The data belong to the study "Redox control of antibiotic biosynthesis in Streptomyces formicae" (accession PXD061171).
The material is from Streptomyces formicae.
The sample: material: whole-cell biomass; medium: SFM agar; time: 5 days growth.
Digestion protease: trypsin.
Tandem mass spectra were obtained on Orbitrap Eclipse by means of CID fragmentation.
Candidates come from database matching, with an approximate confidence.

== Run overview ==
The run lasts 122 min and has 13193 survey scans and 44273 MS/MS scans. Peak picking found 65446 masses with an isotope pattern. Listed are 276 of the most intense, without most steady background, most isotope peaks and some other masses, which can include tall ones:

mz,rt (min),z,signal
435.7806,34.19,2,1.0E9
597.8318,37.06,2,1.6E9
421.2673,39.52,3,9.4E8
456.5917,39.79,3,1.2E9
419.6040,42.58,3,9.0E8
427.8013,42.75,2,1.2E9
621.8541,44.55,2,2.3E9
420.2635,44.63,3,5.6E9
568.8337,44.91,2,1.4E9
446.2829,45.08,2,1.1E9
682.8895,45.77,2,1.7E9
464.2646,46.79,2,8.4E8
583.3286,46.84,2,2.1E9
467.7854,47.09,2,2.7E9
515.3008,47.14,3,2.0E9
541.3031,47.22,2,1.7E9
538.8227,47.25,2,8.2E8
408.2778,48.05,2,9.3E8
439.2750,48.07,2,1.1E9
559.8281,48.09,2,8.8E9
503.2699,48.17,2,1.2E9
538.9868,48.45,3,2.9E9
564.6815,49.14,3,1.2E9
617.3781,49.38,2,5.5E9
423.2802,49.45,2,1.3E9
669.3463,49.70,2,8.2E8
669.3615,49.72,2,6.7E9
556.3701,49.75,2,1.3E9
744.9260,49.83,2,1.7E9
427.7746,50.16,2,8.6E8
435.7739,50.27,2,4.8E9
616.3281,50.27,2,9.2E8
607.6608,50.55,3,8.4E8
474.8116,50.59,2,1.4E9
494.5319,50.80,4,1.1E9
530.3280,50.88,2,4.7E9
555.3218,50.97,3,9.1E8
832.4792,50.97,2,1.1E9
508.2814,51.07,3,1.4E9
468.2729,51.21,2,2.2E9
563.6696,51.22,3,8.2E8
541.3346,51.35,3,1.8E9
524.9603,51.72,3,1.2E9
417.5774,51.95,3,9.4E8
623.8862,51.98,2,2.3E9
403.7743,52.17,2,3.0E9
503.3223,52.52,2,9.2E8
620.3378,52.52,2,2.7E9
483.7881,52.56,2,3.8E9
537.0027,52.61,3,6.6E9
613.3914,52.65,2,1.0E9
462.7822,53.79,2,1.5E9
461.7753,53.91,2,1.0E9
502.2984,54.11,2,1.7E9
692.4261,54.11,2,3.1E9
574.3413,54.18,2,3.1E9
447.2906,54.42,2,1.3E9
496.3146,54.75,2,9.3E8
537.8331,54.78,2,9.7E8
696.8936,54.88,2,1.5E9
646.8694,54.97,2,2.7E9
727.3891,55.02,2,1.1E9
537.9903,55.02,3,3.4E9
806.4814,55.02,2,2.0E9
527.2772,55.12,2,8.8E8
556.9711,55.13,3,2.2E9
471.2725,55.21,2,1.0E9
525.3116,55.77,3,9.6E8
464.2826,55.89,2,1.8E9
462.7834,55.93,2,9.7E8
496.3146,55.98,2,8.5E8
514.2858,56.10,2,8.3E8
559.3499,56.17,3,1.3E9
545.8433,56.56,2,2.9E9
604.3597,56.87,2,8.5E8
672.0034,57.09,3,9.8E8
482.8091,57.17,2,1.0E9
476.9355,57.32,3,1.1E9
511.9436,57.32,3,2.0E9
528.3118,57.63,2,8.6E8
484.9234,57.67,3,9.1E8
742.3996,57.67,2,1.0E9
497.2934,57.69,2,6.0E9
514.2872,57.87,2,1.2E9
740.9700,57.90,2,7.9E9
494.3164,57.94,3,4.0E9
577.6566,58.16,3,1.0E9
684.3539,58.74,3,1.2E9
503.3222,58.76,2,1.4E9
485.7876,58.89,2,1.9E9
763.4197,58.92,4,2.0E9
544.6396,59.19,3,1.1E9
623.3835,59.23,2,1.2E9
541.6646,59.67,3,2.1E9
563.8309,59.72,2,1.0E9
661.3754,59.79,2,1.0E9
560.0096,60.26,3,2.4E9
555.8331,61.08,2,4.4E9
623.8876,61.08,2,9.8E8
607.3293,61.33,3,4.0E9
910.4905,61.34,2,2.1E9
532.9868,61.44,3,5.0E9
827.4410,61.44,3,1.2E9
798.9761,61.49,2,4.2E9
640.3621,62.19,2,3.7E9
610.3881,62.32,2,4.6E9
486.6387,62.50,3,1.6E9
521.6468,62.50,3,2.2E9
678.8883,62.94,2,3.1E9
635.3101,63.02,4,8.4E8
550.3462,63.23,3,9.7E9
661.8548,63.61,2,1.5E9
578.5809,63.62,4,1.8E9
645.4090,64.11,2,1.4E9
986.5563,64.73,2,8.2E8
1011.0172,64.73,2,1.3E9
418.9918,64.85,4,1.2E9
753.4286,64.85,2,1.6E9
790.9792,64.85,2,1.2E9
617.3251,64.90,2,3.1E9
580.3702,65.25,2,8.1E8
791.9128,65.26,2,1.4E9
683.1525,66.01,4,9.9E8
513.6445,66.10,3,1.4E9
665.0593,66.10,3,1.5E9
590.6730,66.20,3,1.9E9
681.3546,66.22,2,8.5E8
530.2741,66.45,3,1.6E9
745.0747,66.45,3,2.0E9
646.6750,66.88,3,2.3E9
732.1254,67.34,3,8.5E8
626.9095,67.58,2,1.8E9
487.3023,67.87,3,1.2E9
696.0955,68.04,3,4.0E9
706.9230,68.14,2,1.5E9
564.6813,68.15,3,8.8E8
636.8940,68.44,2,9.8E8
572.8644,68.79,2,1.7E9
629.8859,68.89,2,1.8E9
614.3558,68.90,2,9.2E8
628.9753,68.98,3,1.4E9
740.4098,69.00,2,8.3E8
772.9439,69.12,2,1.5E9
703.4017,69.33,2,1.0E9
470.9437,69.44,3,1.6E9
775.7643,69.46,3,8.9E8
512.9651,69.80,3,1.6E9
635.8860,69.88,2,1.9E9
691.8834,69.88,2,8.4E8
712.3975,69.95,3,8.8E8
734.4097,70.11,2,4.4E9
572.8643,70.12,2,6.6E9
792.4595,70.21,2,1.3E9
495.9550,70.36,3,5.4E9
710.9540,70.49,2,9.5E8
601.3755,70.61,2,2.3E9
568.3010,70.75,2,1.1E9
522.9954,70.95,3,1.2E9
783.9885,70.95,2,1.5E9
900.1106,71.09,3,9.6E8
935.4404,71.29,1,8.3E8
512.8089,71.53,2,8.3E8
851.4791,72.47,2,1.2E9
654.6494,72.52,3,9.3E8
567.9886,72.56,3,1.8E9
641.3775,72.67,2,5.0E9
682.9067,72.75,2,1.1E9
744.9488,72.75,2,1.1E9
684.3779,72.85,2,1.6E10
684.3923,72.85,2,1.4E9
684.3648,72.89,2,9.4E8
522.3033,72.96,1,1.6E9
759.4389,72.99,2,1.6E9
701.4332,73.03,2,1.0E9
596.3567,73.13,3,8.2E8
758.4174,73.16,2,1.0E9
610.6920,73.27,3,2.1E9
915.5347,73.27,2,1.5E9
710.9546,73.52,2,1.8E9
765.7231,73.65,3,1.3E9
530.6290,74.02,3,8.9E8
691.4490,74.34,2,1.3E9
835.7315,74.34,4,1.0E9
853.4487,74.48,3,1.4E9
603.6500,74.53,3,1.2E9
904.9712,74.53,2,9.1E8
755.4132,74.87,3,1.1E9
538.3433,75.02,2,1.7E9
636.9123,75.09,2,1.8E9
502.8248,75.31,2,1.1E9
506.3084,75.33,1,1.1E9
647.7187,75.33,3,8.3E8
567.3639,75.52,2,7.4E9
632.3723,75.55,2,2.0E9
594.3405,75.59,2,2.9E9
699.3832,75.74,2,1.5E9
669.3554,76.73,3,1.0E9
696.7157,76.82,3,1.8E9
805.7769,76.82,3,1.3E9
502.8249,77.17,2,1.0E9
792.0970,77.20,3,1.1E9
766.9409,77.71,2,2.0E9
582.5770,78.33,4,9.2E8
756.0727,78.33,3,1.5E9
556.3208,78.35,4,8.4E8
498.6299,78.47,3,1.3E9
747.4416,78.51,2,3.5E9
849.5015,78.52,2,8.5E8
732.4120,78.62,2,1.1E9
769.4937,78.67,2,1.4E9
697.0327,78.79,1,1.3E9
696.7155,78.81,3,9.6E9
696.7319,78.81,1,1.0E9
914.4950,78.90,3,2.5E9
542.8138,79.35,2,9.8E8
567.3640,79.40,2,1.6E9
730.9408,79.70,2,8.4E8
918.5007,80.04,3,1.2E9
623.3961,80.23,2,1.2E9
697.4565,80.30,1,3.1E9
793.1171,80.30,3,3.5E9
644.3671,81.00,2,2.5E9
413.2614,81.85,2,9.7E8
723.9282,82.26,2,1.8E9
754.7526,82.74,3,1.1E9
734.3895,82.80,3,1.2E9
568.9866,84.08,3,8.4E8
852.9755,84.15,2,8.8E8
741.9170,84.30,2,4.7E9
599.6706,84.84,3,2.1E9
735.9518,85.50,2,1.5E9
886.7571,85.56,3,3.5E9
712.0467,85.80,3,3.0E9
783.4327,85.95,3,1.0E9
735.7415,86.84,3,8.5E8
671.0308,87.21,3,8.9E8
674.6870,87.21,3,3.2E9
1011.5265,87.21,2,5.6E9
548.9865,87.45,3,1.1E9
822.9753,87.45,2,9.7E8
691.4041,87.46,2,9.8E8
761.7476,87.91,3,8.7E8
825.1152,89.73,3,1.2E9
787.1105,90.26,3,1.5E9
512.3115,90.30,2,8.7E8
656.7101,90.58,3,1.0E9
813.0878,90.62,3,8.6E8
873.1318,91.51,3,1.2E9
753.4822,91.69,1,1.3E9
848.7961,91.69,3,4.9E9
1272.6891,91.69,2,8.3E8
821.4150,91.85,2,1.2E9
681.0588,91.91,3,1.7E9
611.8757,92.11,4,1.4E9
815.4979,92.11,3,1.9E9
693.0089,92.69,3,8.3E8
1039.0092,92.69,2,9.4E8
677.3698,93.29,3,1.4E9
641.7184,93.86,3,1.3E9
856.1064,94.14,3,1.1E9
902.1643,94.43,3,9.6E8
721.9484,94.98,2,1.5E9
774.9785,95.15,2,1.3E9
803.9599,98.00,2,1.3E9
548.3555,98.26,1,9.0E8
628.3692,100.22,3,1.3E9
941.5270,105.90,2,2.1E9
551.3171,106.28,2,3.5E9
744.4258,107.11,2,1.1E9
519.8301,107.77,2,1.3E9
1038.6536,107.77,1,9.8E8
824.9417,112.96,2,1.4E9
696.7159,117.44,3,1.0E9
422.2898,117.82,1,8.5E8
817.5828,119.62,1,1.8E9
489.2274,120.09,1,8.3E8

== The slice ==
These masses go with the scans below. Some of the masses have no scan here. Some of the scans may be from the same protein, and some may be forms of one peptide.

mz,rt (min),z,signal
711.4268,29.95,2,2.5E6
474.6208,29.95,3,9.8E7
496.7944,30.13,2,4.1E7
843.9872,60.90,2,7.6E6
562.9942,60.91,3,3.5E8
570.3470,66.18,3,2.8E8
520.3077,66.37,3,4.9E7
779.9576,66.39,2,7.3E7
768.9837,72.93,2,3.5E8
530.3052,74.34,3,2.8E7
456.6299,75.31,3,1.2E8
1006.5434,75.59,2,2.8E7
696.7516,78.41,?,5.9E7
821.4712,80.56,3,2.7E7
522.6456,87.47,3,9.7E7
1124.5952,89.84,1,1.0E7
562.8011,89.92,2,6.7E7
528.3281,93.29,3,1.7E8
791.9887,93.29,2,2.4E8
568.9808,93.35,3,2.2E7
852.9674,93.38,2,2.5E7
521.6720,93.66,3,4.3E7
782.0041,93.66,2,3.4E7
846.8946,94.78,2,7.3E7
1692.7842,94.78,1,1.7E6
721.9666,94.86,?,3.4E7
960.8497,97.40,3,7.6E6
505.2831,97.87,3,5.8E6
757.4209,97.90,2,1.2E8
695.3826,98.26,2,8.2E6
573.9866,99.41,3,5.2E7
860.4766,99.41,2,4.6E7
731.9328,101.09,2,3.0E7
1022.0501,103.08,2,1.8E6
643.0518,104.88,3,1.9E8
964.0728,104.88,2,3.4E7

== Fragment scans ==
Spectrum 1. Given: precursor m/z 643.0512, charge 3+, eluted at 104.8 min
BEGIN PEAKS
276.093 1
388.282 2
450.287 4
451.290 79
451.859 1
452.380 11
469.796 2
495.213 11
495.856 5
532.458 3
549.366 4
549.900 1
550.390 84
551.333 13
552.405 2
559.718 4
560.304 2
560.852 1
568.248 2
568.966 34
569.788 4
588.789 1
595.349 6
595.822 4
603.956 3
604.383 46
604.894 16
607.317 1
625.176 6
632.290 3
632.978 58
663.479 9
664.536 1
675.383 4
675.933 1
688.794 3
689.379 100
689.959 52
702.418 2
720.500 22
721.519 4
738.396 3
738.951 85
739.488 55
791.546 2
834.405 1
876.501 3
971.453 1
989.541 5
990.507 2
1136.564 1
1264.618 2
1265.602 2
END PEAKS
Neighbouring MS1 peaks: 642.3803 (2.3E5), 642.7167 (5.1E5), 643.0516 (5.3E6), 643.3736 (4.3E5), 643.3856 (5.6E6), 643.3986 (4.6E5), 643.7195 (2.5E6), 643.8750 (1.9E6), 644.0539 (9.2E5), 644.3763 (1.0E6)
ID: [+304.2071]-EEIAEIFAGIVK[+304.2071]
Confidence: 0.90
Competing matches: nothing close
Protein: ATP-dependent zinc metalloprotease FtsH (ftsH, A0A291QCN8)
What each peak is: 469.796 is y6 2+, 550.390 is y2, 663.479 is y3, 720.500 is y4, 738.951 is y11-NH3 2+, 791.546 is y5, 876.501 is b5, 989.541 is b6

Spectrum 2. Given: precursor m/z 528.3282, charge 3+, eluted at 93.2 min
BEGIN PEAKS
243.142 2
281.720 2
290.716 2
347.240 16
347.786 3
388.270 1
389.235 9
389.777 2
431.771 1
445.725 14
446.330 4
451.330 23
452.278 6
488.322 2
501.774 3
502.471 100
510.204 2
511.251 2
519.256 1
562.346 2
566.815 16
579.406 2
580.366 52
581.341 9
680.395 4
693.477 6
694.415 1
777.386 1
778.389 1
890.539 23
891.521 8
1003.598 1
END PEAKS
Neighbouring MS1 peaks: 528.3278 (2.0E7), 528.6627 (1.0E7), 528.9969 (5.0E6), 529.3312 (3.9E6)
ID: [+304.2071]-LFDPLIEK[+304.2071]
Confidence: 0.99
Competing matches: nothing close
Protein: Ribonuclease 3 (rnc, A0A291QGE3)
What each peak is: 347.240 is y3 2+, 389.235 is y7 3+, 451.330 is y1, 452.278 is y5 2+, 562.346 is y2-H2O, 580.366 is y2, 680.395 is b3, 693.477 is y3, 890.539 is b5, 1003.598 is b6

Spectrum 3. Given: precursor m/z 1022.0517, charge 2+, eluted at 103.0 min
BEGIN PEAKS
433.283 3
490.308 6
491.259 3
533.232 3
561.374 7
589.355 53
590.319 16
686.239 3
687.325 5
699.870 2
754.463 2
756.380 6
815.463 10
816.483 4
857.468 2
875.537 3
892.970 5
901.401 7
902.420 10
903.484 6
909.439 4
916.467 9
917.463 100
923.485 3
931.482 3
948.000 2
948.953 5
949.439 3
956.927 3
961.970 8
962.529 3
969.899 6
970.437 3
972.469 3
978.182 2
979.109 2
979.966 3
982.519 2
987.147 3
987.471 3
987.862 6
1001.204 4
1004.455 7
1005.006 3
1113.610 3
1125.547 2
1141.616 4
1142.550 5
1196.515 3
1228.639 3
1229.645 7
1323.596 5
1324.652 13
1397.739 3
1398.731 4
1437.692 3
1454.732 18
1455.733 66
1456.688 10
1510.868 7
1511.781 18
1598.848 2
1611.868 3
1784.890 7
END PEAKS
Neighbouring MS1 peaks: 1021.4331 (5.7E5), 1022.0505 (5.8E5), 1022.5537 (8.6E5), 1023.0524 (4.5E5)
ID: [+304.2071]-GAGVPESPLGDLISDAQL
Confidence: 0.85
Competing matches: nothing close
Protein: 5'-nucleotidase (KY5_3801c, A0A291QAT5)
What each peak is: 433.283 is b2, 490.308 is b3, 561.374 is a4, 589.355 is b4, 815.463 is b6, 931.482 is y9, 1141.616 is y11, 1228.639 is y12, 1397.739 is b12, 1398.731 is b12 isotope, 1437.692 is y14-NH3, 1454.732 is y14, 1510.868 is b13

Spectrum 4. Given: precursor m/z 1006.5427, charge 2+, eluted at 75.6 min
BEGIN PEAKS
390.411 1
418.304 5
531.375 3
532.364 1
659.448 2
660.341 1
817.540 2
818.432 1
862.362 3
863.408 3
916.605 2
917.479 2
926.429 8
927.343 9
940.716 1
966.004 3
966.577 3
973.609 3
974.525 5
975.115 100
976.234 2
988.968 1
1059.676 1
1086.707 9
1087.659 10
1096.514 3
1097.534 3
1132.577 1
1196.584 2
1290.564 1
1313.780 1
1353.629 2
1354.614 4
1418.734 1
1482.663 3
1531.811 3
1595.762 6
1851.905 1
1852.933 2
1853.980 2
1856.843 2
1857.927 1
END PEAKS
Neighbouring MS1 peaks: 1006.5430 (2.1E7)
ID: [+304.2071]-ILQGTVGIPETGGM[+15.9949]YR
Confidence: 0.85
Competing matches: nothing close
Protein: Uncharacterized protein (KY5_6639c, A0A291QJF8)
What each peak is: 418.304 is b1, 531.375 is b2, 659.448 is b3, 817.540 is b5, 916.605 is b6, 926.429 is y8, 973.609 is b7, 1086.707 is b8, 1096.514 is y10, 1097.534 is y10 isotope, 1353.629 is y13

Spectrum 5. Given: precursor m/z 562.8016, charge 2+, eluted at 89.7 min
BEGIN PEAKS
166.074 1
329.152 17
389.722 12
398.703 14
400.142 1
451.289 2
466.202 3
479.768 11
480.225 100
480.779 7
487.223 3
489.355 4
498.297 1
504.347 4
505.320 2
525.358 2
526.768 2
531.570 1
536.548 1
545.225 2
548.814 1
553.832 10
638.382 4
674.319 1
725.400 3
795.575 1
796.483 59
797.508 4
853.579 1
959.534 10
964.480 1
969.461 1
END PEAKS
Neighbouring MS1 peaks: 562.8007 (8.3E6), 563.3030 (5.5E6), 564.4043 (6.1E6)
ID: [+304.2071]-GYISAYF
Confidence: 0.98
Competing matches: nothing close
Protein: Chaperonin GroEL (groEL, A0A291QB28)
What each peak is: 329.152 is y2, 487.223 is y4, 638.382 is b3, 725.400 is b4, 796.483 is b5, 959.534 is b6

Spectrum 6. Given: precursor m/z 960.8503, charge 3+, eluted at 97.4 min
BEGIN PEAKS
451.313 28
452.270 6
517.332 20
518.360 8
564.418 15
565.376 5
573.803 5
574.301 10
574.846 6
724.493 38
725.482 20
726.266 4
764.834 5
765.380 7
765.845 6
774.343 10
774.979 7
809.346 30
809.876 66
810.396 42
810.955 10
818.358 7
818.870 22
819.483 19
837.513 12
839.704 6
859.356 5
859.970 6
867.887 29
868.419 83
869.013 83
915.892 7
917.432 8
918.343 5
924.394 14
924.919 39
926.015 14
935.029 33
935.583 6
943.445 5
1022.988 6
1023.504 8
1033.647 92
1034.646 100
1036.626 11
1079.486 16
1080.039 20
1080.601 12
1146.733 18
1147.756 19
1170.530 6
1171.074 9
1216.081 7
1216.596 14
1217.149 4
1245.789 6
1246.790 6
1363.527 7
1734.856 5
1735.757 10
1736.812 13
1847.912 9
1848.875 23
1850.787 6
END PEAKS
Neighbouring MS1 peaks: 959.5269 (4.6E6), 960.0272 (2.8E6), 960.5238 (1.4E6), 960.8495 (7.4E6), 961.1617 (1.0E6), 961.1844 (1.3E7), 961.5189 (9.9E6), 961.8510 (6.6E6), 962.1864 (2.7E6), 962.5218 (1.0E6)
ID: VGGGPLSDAYTGDTATTAVLPVLC[+57.0215]LK[+304.2071]
Confidence: 0.90
Competing matches: nothing close
Protein: Flagellar hook-length control protein FliK (KY5_7610, A0A291QM47)
What each peak is: 451.313 is y1, 517.332 is y6 2+, 564.418 is y2, 565.376 is y7-NH3 2+, 837.513 is y4, 917.432 is b10, 1033.647 is y6, 1034.646 is y6 isotope, 1146.733 is y7, 1245.789 is y8, 1246.790 is y8 isotope, 1734.856 is b19, 1847.912 is b20

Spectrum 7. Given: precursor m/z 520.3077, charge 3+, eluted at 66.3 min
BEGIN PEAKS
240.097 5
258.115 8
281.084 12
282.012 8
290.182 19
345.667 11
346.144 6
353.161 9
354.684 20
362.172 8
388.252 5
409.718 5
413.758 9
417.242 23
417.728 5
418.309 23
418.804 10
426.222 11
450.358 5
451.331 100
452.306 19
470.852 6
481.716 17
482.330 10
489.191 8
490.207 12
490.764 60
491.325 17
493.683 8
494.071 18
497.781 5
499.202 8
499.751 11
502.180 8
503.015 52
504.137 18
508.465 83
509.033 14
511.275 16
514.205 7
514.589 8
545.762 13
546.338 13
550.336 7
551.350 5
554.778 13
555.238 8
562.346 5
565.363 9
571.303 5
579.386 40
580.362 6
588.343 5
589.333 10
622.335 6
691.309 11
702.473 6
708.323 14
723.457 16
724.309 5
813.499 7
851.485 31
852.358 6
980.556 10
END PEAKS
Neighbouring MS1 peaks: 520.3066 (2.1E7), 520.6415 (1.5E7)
ID: [+304.2071]-IFGTQEQK[+304.2071]
Confidence: 0.99
Competing matches: nothing close
Protein: Butyryl-CoA dehydrogenase (KY5_5837, A0A291QHD7)
What each peak is: 290.182 is y2 2+, 418.309 is b1, 451.331 is y1, 497.781 is y6 2+, 562.346 is y2-NH3, 565.363 is b2, 571.303 is y7 2+, 579.386 is y2, 723.457 is b4, 851.485 is b5, 980.556 is b6

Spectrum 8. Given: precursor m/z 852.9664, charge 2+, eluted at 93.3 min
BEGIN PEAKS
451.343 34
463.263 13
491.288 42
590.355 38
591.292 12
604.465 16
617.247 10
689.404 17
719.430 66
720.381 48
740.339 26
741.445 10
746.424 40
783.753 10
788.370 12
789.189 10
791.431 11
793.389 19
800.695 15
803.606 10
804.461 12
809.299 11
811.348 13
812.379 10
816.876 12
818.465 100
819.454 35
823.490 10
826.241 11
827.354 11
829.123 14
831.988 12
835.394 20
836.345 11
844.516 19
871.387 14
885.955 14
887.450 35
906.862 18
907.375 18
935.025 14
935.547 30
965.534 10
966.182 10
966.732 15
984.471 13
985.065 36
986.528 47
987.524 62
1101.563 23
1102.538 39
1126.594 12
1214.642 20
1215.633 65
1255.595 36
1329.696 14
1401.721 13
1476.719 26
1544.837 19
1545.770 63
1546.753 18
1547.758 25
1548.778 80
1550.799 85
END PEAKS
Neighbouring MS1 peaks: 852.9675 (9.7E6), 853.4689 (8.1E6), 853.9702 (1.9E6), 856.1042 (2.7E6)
ID: [+304.2071]-WIDVFC[+57.0215]EK[+304.2071]
Confidence: 0.99
Competing matches: nothing close
Protein: Imidazolonepropionase (hutI, A0A291Q9W4)
What each peak is: 491.288 is b1, 818.465 is b4, 887.450 is y4, 965.534 is b5, 986.528 is y5, 1101.563 is y6, 1214.642 is y7

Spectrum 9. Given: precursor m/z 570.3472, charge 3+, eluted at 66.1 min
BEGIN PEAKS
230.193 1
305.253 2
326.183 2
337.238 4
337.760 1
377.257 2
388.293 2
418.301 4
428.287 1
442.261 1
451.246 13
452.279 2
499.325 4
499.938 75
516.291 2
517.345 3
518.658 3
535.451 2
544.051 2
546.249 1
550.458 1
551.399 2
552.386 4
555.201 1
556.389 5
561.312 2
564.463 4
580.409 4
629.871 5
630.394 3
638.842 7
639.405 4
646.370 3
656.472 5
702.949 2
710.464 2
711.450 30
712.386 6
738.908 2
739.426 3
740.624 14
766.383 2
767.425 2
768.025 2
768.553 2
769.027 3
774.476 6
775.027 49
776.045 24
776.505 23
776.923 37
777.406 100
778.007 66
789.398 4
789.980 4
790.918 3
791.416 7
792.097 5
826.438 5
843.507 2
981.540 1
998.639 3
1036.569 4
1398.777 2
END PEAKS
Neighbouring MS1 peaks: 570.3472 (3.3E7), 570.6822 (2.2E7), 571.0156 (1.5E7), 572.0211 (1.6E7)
ID: [+304.2071]-IVRPIDMEK[+304.2071]
Confidence: 0.80
Competing matches: nothing close
Protein: Uncharacterized protein (KY5_6403c, A0A291QI82), if the peptide is right
What each peak is: 337.238 is b3 2+, 377.257 is b4-NH3 2+, 418.301 is b1, 629.871 is b8 2+, 646.370 is y8 2+, 826.438 is y4, 998.639 is b6, 1036.569 is y6

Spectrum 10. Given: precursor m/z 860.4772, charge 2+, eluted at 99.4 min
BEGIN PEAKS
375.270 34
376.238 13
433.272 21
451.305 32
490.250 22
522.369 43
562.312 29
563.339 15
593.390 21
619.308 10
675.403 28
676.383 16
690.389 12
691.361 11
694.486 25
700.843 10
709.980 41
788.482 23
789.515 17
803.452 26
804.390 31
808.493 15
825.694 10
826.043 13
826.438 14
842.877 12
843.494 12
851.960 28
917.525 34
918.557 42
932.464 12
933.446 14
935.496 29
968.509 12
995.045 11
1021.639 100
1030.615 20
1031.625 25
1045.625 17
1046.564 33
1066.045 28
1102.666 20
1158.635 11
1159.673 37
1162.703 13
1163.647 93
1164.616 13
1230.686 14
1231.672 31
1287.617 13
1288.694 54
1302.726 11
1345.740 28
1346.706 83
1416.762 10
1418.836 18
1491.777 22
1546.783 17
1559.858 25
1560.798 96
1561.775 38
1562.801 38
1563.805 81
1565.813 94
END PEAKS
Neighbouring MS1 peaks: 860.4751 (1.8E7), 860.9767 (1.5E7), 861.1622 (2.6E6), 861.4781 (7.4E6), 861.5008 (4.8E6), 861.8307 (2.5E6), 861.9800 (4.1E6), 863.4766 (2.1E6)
ID: [+304.2071]-QEILELAEDLSR
Confidence: 0.99
Competing matches: nothing close
Protein: Regulatory protein (KY5_5875c, A0A291QHH1)
What each peak is: 433.272 is b1, 490.250 is y4, 562.312 is b2, 619.308 is y5, 675.403 is b3, 788.482 is b4, 851.960 is p-NH3 2+, 917.525 is b5, 932.464 is y8, 1030.615 is b6, 1031.625 is b6 isotope, 1158.635 is y10, 1230.686 is b8, 1345.740 is b9

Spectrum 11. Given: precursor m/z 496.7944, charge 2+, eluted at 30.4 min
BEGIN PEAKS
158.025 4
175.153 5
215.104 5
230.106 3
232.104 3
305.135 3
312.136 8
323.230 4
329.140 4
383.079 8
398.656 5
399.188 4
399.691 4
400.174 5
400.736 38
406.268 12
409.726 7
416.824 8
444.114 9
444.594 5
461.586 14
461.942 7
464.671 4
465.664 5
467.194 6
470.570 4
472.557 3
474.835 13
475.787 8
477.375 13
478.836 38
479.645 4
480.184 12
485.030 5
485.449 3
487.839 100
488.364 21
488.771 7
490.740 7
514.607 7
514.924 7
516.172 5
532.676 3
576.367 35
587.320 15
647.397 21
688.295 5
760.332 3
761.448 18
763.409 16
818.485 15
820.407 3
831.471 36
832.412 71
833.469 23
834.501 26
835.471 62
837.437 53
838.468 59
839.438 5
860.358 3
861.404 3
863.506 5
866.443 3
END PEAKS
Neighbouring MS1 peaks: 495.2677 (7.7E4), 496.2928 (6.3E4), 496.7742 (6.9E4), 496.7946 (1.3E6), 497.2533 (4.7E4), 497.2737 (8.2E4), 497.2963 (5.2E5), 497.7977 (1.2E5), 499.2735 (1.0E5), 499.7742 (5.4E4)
ID: [+304.2071]-TAVANGR
Confidence: 0.90
Competing matches: nothing close
Protein: Aminopeptidase N (KY5_1178, A0A291Q3X4)
What each peak is: 406.268 is b1, 576.367 is b3, 587.320 is y6, 647.397 is b4, 761.448 is b5, 818.485 is b6

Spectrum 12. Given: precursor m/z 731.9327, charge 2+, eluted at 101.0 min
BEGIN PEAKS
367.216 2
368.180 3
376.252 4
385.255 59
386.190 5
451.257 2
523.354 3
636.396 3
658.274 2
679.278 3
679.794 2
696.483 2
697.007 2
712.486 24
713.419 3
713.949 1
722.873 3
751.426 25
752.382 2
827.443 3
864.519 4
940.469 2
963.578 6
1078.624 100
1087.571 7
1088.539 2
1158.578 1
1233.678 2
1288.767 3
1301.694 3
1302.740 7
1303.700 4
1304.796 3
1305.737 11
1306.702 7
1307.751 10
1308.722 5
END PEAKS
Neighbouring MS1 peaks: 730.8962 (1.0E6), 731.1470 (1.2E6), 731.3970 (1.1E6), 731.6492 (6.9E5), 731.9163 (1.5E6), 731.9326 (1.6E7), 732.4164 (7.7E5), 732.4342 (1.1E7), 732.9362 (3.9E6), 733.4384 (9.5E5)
ID: [+304.2071]-AFLDLVDPLR
Confidence: 0.99
Competing matches: nothing close
Protein: Bifunctional glutamine synthetase adenylyltransferase/adenylyl-removing enzyme (glnE, A0A291Q631)
What each peak is: 376.252 is b1, 385.255 is y3, 636.396 is b3, 751.426 is b4, 827.443 is y7, 864.519 is b5, 963.578 is b6, 1078.624 is b7, 1288.767 is b9

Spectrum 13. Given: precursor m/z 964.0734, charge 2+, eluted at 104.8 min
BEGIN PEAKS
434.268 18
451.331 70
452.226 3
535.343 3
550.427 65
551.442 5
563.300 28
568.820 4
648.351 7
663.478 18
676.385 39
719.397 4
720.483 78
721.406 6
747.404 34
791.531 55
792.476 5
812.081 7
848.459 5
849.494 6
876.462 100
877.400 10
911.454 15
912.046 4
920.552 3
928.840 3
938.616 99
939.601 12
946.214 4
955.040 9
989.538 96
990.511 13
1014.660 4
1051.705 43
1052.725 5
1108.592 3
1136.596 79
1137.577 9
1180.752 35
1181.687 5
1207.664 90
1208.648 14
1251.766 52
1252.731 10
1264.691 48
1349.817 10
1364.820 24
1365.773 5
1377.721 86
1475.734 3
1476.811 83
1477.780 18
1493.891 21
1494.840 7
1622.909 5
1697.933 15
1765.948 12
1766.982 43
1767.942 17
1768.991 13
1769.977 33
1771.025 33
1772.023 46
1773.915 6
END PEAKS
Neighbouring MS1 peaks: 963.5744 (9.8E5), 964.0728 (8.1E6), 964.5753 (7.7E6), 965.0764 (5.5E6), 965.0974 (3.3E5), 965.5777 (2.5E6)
The same neutral mass as scan 1, in a different charge state and at about the same time. Shared peaks include that scan's b6, y3, y4 and y5.
ID: [+304.2071]-EEIAEIFAGIVK[+304.2071]
Confidence: 0.99
Competing matches: nothing close
Protein: ATP-dependent zinc metalloprotease FtsH (ftsH, A0A291QCN8)
What each peak is: 434.268 is b1, 451.331 is y1, 563.300 is b2, 663.478 is y3, 676.385 is b3, 720.483 is y4, 747.404 is b4, 791.531 is y5, 848.459 is a5, 876.462 is b5, 938.616 is y6, 955.040 is p-H2O 2+, 989.538 is b6, 1051.705 is y7, 1052.725 is y7 isotope, 1136.596 is b7, 1180.752 is y8, 1207.664 is b8, 1208.648 is b8 isotope, 1251.766 is y9, 1264.691 is b9, 1364.820 is y10, 1377.721 is b10, 1476.811 is b11, 1493.891 is y11

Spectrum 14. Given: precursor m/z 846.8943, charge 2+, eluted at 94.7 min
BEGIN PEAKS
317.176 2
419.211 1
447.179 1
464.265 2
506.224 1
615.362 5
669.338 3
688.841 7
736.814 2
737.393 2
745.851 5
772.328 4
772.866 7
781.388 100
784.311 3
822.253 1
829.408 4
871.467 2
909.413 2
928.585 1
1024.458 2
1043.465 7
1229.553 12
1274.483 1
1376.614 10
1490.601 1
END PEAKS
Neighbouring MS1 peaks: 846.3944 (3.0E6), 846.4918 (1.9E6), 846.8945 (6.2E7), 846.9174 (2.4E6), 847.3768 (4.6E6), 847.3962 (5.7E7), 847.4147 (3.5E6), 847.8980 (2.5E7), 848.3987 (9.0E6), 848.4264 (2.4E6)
ID: [+304.2071]-NSYDSGDWFNAL
Confidence: 0.99
Competing matches: nothing close
Protein: Neopullulanase / Maltodextrin glucosidase (KY5_2221c, A0A291Q692)
What each peak is: 317.176 is y3, 464.265 is y4, 669.338 is b3, 909.413 is y8, 1024.458 is y9, 1043.465 is b7, 1229.553 is b8, 1274.483 is y11, 1376.614 is b9, 1490.601 is b10

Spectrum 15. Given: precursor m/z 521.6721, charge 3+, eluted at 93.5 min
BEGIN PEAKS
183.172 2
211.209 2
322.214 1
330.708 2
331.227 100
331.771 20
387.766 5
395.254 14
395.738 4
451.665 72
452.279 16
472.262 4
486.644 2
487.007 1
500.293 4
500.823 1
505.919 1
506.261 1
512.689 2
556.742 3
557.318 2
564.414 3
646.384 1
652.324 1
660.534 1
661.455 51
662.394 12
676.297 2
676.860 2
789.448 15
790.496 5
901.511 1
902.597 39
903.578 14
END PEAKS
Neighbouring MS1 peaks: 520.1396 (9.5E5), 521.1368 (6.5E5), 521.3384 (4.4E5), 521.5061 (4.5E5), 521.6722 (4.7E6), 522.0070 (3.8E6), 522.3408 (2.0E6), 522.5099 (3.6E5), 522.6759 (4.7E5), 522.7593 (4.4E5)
ID: [+304.2071]-IEELLPIK[+304.2071]
Confidence: 0.90
Competing matches: nothing close
Protein: DNA ligase (ligA, A0A291QFV7)
What each peak is: 331.227 is y3 2+, 387.766 is y4 2+, 564.414 is y2, 661.455 is y3, 789.448 is b4

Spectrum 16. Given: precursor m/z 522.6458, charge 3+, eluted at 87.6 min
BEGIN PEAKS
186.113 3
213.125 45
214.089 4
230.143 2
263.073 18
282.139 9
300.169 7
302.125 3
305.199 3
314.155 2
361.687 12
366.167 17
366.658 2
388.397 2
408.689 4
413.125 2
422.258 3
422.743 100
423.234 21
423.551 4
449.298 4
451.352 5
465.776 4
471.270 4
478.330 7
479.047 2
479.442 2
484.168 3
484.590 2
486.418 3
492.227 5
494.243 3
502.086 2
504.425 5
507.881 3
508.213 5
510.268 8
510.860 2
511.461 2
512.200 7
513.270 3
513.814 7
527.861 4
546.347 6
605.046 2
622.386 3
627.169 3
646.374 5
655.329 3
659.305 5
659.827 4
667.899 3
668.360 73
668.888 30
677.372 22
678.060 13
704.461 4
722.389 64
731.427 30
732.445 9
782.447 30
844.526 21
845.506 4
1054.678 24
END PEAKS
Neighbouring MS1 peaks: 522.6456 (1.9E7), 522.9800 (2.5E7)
ID: [+304.2071]-AGIGQLPIPTTPP
Confidence: 0.75
Competing matches: nothing close
Protein: Uncharacterized protein (KY5_6405c, A0A291QIZ3), if the peptide is right
What each peak is: 213.125 is y2, 494.243 is y5-H2O, 546.347 is b3, 722.389 is y7, 731.427 is b5, 844.526 is b6, 1054.678 is b8

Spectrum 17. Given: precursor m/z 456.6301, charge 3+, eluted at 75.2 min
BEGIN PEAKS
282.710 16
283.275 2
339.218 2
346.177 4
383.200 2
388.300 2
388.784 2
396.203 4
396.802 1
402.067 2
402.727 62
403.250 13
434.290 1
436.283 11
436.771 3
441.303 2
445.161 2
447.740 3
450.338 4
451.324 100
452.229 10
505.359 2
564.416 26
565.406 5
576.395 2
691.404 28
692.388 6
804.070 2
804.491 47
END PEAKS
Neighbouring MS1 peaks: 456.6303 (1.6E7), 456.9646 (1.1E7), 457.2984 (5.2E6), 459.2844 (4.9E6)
ID: [+304.2071]-TVADLIK[+304.2071]
Confidence: 0.55
Competing matches: nothing close
What each peak is: 282.710 is y2 2+, 451.324 is y1, 564.416 is y2, 691.404 is b4, 804.491 is b5

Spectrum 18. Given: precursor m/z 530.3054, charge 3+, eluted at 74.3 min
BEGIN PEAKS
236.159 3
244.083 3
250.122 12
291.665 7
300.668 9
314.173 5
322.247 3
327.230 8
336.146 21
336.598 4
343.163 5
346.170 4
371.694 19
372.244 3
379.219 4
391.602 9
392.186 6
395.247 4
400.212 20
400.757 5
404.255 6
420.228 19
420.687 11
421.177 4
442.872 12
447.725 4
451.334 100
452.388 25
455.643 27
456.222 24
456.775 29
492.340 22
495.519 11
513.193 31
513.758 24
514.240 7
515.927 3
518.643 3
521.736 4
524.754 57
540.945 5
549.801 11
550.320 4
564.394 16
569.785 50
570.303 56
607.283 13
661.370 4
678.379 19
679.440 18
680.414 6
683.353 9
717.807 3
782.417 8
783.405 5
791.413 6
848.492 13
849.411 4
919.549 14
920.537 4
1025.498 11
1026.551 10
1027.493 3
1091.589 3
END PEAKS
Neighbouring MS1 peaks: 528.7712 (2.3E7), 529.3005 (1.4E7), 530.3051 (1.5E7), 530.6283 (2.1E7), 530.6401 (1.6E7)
ID: [+304.2071]-AFC[+57.0215]VGADLK[+304.2071]
Confidence: 0.99
Competing matches: nothing close
Protein: enoyl-CoA hydratase (KY5_5065, A0A291QF48)
What each peak is: 395.247 is y5-H2O 2+, 404.255 is y5 2+, 451.334 is y1, 564.394 is y2, 679.440 is y3, 683.353 is b3, 782.417 is b4, 1025.498 is b7

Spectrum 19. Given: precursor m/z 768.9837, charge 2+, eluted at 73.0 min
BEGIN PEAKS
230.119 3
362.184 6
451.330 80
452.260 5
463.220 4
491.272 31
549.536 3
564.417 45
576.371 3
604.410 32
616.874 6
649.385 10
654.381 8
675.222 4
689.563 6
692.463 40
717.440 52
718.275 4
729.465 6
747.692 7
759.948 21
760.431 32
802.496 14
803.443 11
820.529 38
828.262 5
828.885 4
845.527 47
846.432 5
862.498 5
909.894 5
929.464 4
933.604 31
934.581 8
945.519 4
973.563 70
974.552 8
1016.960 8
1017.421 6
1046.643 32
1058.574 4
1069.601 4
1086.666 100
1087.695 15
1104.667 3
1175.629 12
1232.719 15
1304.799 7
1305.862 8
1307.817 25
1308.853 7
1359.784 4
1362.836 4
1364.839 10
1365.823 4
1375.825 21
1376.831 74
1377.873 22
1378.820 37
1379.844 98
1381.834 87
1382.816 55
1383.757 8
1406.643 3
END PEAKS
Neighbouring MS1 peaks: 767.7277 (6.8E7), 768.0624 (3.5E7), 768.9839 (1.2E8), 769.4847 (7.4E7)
ID: [+304.2071]-GELLQQIK[+304.2071]
Confidence: 0.99
Competing matches: nothing close
Protein: Orotate phosphoribosyltransferase (pyrE, A0A291QC38)
What each peak is: 451.330 is y1, 491.272 is b2, 564.417 is y2, 576.371 is a3, 692.463 is y3, 717.440 is b4, 820.529 is y4, 845.527 is b5, 933.604 is y5, 973.563 is b6, 974.552 is b6 isotope, 1069.601 is b7-NH3, 1086.666 is b7

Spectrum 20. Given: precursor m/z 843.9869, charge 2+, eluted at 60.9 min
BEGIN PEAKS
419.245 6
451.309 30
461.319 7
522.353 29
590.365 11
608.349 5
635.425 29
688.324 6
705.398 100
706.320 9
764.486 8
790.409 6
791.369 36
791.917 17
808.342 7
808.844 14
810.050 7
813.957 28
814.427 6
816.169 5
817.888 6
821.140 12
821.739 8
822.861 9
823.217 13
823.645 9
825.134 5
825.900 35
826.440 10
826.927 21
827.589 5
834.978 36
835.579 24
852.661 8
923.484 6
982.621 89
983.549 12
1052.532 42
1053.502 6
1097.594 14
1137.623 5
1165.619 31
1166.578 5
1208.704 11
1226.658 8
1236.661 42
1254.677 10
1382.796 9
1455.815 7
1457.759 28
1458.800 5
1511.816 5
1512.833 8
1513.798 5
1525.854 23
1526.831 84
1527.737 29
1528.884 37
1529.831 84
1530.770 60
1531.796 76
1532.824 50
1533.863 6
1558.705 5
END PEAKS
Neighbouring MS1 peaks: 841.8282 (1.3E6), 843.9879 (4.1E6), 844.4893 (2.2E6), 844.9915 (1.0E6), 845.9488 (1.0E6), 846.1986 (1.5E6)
ID: [+304.2071]-REDFAEIAK[+304.2071]
Confidence: 0.99
Competing matches: nothing close
Protein: tRNA (adenine(58)-N(1))-methyltransferase TrmI (KY5_1453c, A0A291Q421)
What each peak is: 451.309 is y1, 461.319 is b1, 522.353 is y2, 590.365 is b2, 635.425 is y3, 705.398 is b3, 764.486 is y4, 834.978 is p-H2O 2+, 923.484 is b5, 982.621 is y6, 1052.532 is b6, 1097.594 is y7, 1137.623 is a7, 1165.619 is b7, 1226.658 is y8, 1236.661 is b8

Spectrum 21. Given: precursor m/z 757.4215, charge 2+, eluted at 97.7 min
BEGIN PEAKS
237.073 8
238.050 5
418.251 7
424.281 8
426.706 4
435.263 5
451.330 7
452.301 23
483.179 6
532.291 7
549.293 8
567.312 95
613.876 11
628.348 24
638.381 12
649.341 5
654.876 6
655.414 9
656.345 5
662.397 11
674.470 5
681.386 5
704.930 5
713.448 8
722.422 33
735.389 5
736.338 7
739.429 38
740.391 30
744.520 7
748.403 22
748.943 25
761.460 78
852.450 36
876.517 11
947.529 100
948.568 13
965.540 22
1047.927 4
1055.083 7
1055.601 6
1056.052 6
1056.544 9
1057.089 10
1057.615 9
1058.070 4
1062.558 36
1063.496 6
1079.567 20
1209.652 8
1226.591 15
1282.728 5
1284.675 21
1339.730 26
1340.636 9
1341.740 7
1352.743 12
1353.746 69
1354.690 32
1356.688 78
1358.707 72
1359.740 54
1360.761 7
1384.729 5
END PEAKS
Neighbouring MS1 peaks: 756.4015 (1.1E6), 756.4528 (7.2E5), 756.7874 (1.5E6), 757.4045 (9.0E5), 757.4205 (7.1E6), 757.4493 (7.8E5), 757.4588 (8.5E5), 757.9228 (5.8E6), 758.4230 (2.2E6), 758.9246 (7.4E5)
ID: [+304.2071]-FDADVINFLR
Confidence: 0.99
Competing matches: nothing close
Protein: Nicotinate phosphoribosyltransferase (KY5_3057, A0A291Q9B2)
What each peak is: 418.251 is y3-NH3, 424.281 is a1, 435.263 is y3, 532.291 is y4-NH3, 549.293 is y4, 567.312 is b2, 662.397 is y5, 735.389 is b4-H2O, 748.403 is p-H2O 2+, 761.460 is y6, 852.450 is b5, 876.517 is y7, 947.529 is y8, 965.540 is b6, 1062.558 is y9, 1079.567 is b7, 1209.652 is b8-NH3, 1226.591 is b8, 1339.730 is b9

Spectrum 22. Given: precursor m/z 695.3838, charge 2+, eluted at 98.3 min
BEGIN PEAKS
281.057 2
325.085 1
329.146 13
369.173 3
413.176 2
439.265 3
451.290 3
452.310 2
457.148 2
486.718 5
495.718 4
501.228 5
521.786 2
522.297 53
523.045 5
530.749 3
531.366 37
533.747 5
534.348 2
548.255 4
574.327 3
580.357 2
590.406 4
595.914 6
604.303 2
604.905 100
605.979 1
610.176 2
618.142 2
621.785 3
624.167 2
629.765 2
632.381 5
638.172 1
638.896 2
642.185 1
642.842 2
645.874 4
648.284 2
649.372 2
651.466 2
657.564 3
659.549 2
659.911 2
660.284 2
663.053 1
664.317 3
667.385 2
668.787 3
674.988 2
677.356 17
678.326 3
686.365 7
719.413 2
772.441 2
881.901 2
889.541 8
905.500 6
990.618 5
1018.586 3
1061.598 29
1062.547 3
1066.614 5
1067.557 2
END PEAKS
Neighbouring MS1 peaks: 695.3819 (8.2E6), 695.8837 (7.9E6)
ID: [+304.2071]-IDVSGLTAFY
Confidence: 0.99
Competing matches: nothing close
Protein: Phosphate transport ATP-binding protein PstB (KY5_3812, A0A291QAK4)
What each peak is: 329.146 is y2, 501.228 is y4, 632.381 is b3, 686.365 is p-H2O 2+, 719.413 is b4, 889.541 is b6, 1061.598 is b8

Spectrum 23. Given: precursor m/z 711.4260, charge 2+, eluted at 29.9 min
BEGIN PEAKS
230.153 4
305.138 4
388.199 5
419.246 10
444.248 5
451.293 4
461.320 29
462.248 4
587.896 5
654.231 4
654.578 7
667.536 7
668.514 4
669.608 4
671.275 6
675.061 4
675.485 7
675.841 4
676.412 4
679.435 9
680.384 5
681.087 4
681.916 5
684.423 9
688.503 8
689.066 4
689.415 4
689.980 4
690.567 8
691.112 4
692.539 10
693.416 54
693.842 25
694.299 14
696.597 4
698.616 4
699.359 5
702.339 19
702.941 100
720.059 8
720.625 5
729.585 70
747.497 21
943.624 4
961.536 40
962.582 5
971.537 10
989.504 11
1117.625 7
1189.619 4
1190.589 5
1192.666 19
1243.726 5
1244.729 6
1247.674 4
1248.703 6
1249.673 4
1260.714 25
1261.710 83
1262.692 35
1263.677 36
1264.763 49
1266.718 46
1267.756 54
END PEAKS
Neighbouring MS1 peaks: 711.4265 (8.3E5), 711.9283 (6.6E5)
ID: [+304.2071]-RPGNQNK[+304.2071]
Confidence: 0.95
Competing matches: nothing close
Protein: Iron(III) dicitrate transport system, periplasmic iron-binding protein FecB (KY5_3421, A0A291Q9R6)
What each peak is: 461.320 is b1, 676.412 is y3-NH3, 693.416 is y3, 702.941 is p-NH3 2+, 961.536 is y6, 971.537 is b6

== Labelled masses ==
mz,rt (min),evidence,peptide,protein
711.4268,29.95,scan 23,[+304.2071]-RPGNQNK[+304.2071],"Iron(III) dicitrate transport system, periplasmic iron-binding protein FecB (A0A291Q9R6)"
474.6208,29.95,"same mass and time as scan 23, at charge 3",[+304.2071]-RPGNQNK[+304.2071],"Iron(III) dicitrate transport system, periplasmic iron-binding protein FecB (A0A291Q9R6)"
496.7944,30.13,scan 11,[+304.2071]-TAVANGR,Aminopeptidase N (A0A291Q3X4)
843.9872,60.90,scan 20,[+304.2071]-REDFAEIAK[+304.2071],tRNA (adenine(58)-N(1))-methyltransferase TrmI (A0A291Q421)
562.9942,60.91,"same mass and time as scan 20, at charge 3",[+304.2071]-REDFAEIAK[+304.2071],tRNA (adenine(58)-N(1))-methyltransferase TrmI (A0A291Q421)
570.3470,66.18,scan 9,[+304.2071]-IVRPIDMEK[+304.2071] (uncertain),"Uncharacterized protein (A0A291QI82), if the peptide is right"
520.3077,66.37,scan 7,[+304.2071]-IFGTQEQK[+304.2071],Butyryl-CoA dehydrogenase (A0A291QHD7)
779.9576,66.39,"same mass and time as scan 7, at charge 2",[+304.2071]-IFGTQEQK[+304.2071],Butyryl-CoA dehydrogenase (A0A291QHD7)
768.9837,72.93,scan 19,[+304.2071]-GELLQQIK[+304.2071],pyrE
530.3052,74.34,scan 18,[+304.2071]-AFC[+57.0215]VGADLK[+304.2071],enoyl-CoA hydratase (A0A291QF48)
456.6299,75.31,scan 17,[+304.2071]-TVADLIK[+304.2071] (uncertain),-
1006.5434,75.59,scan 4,[+304.2071]-ILQGTVGIPETGGM[+15.9949]YR,Uncharacterized protein (A0A291QJF8)
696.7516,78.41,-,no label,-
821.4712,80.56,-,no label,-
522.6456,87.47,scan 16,[+304.2071]-AGIGQLPIPTTPP (uncertain),"Uncharacterized protein (A0A291QIZ3), if the peptide is right"
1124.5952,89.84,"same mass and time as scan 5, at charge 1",[+304.2071]-GYISAYF,groEL
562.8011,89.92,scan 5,[+304.2071]-GYISAYF,groEL
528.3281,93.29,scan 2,[+304.2071]-LFDPLIEK[+304.2071],rnc
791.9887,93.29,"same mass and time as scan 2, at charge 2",[+304.2071]-LFDPLIEK[+304.2071],rnc
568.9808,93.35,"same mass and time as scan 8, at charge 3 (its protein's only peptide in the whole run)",[+304.2071]-WIDVFC[+57.0215]EK[+304.2071],hutI (rests on one peptide)
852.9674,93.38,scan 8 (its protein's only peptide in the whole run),[+304.2071]-WIDVFC[+57.0215]EK[+304.2071],hutI (rests on one peptide)
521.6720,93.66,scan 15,[+304.2071]-IEELLPIK[+304.2071],ligA
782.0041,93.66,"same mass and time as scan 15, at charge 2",[+304.2071]-IEELLPIK[+304.2071],ligA
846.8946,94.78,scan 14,[+304.2071]-NSYDSGDWFNAL,Neopullulanase / Maltodextrin glucosidase (A0A291Q692)
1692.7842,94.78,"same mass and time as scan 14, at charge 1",[+304.2071]-NSYDSGDWFNAL,Neopullulanase / Maltodextrin glucosidase (A0A291Q692)
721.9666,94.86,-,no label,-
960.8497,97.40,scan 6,VGGGPLSDAYTGDTATTAVLPVLC[+57.0215]LK[+304.2071],Flagellar hook-length control protein FliK (A0A291QM47)
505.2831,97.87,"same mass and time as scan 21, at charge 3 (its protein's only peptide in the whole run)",[+304.2071]-FDADVINFLR,Nicotinate phosphoribosyltransferase (A0A291Q9B2) (rests on one peptide)
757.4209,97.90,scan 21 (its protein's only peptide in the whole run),[+304.2071]-FDADVINFLR,Nicotinate phosphoribosyltransferase (A0A291Q9B2) (rests on one peptide)
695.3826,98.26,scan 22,[+304.2071]-IDVSGLTAFY,Phosphate transport ATP-binding protein PstB (A0A291QAK4)
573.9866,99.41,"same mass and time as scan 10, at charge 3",[+304.2071]-QEILELAEDLSR,Regulatory protein (A0A291QHH1)
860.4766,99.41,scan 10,[+304.2071]-QEILELAEDLSR,Regulatory protein (A0A291QHH1)
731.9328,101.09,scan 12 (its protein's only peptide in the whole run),[+304.2071]-AFLDLVDPLR,glnE (rests on one peptide)
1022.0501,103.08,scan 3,[+304.2071]-GAGVPESPLGDLISDAQL,5'-nucleotidase (A0A291QAT5)
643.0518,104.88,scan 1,[+304.2071]-EEIAEIFAGIVK[+304.2071],ftsH
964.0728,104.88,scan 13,[+304.2071]-EEIAEIFAGIVK[+304.2071],ftsH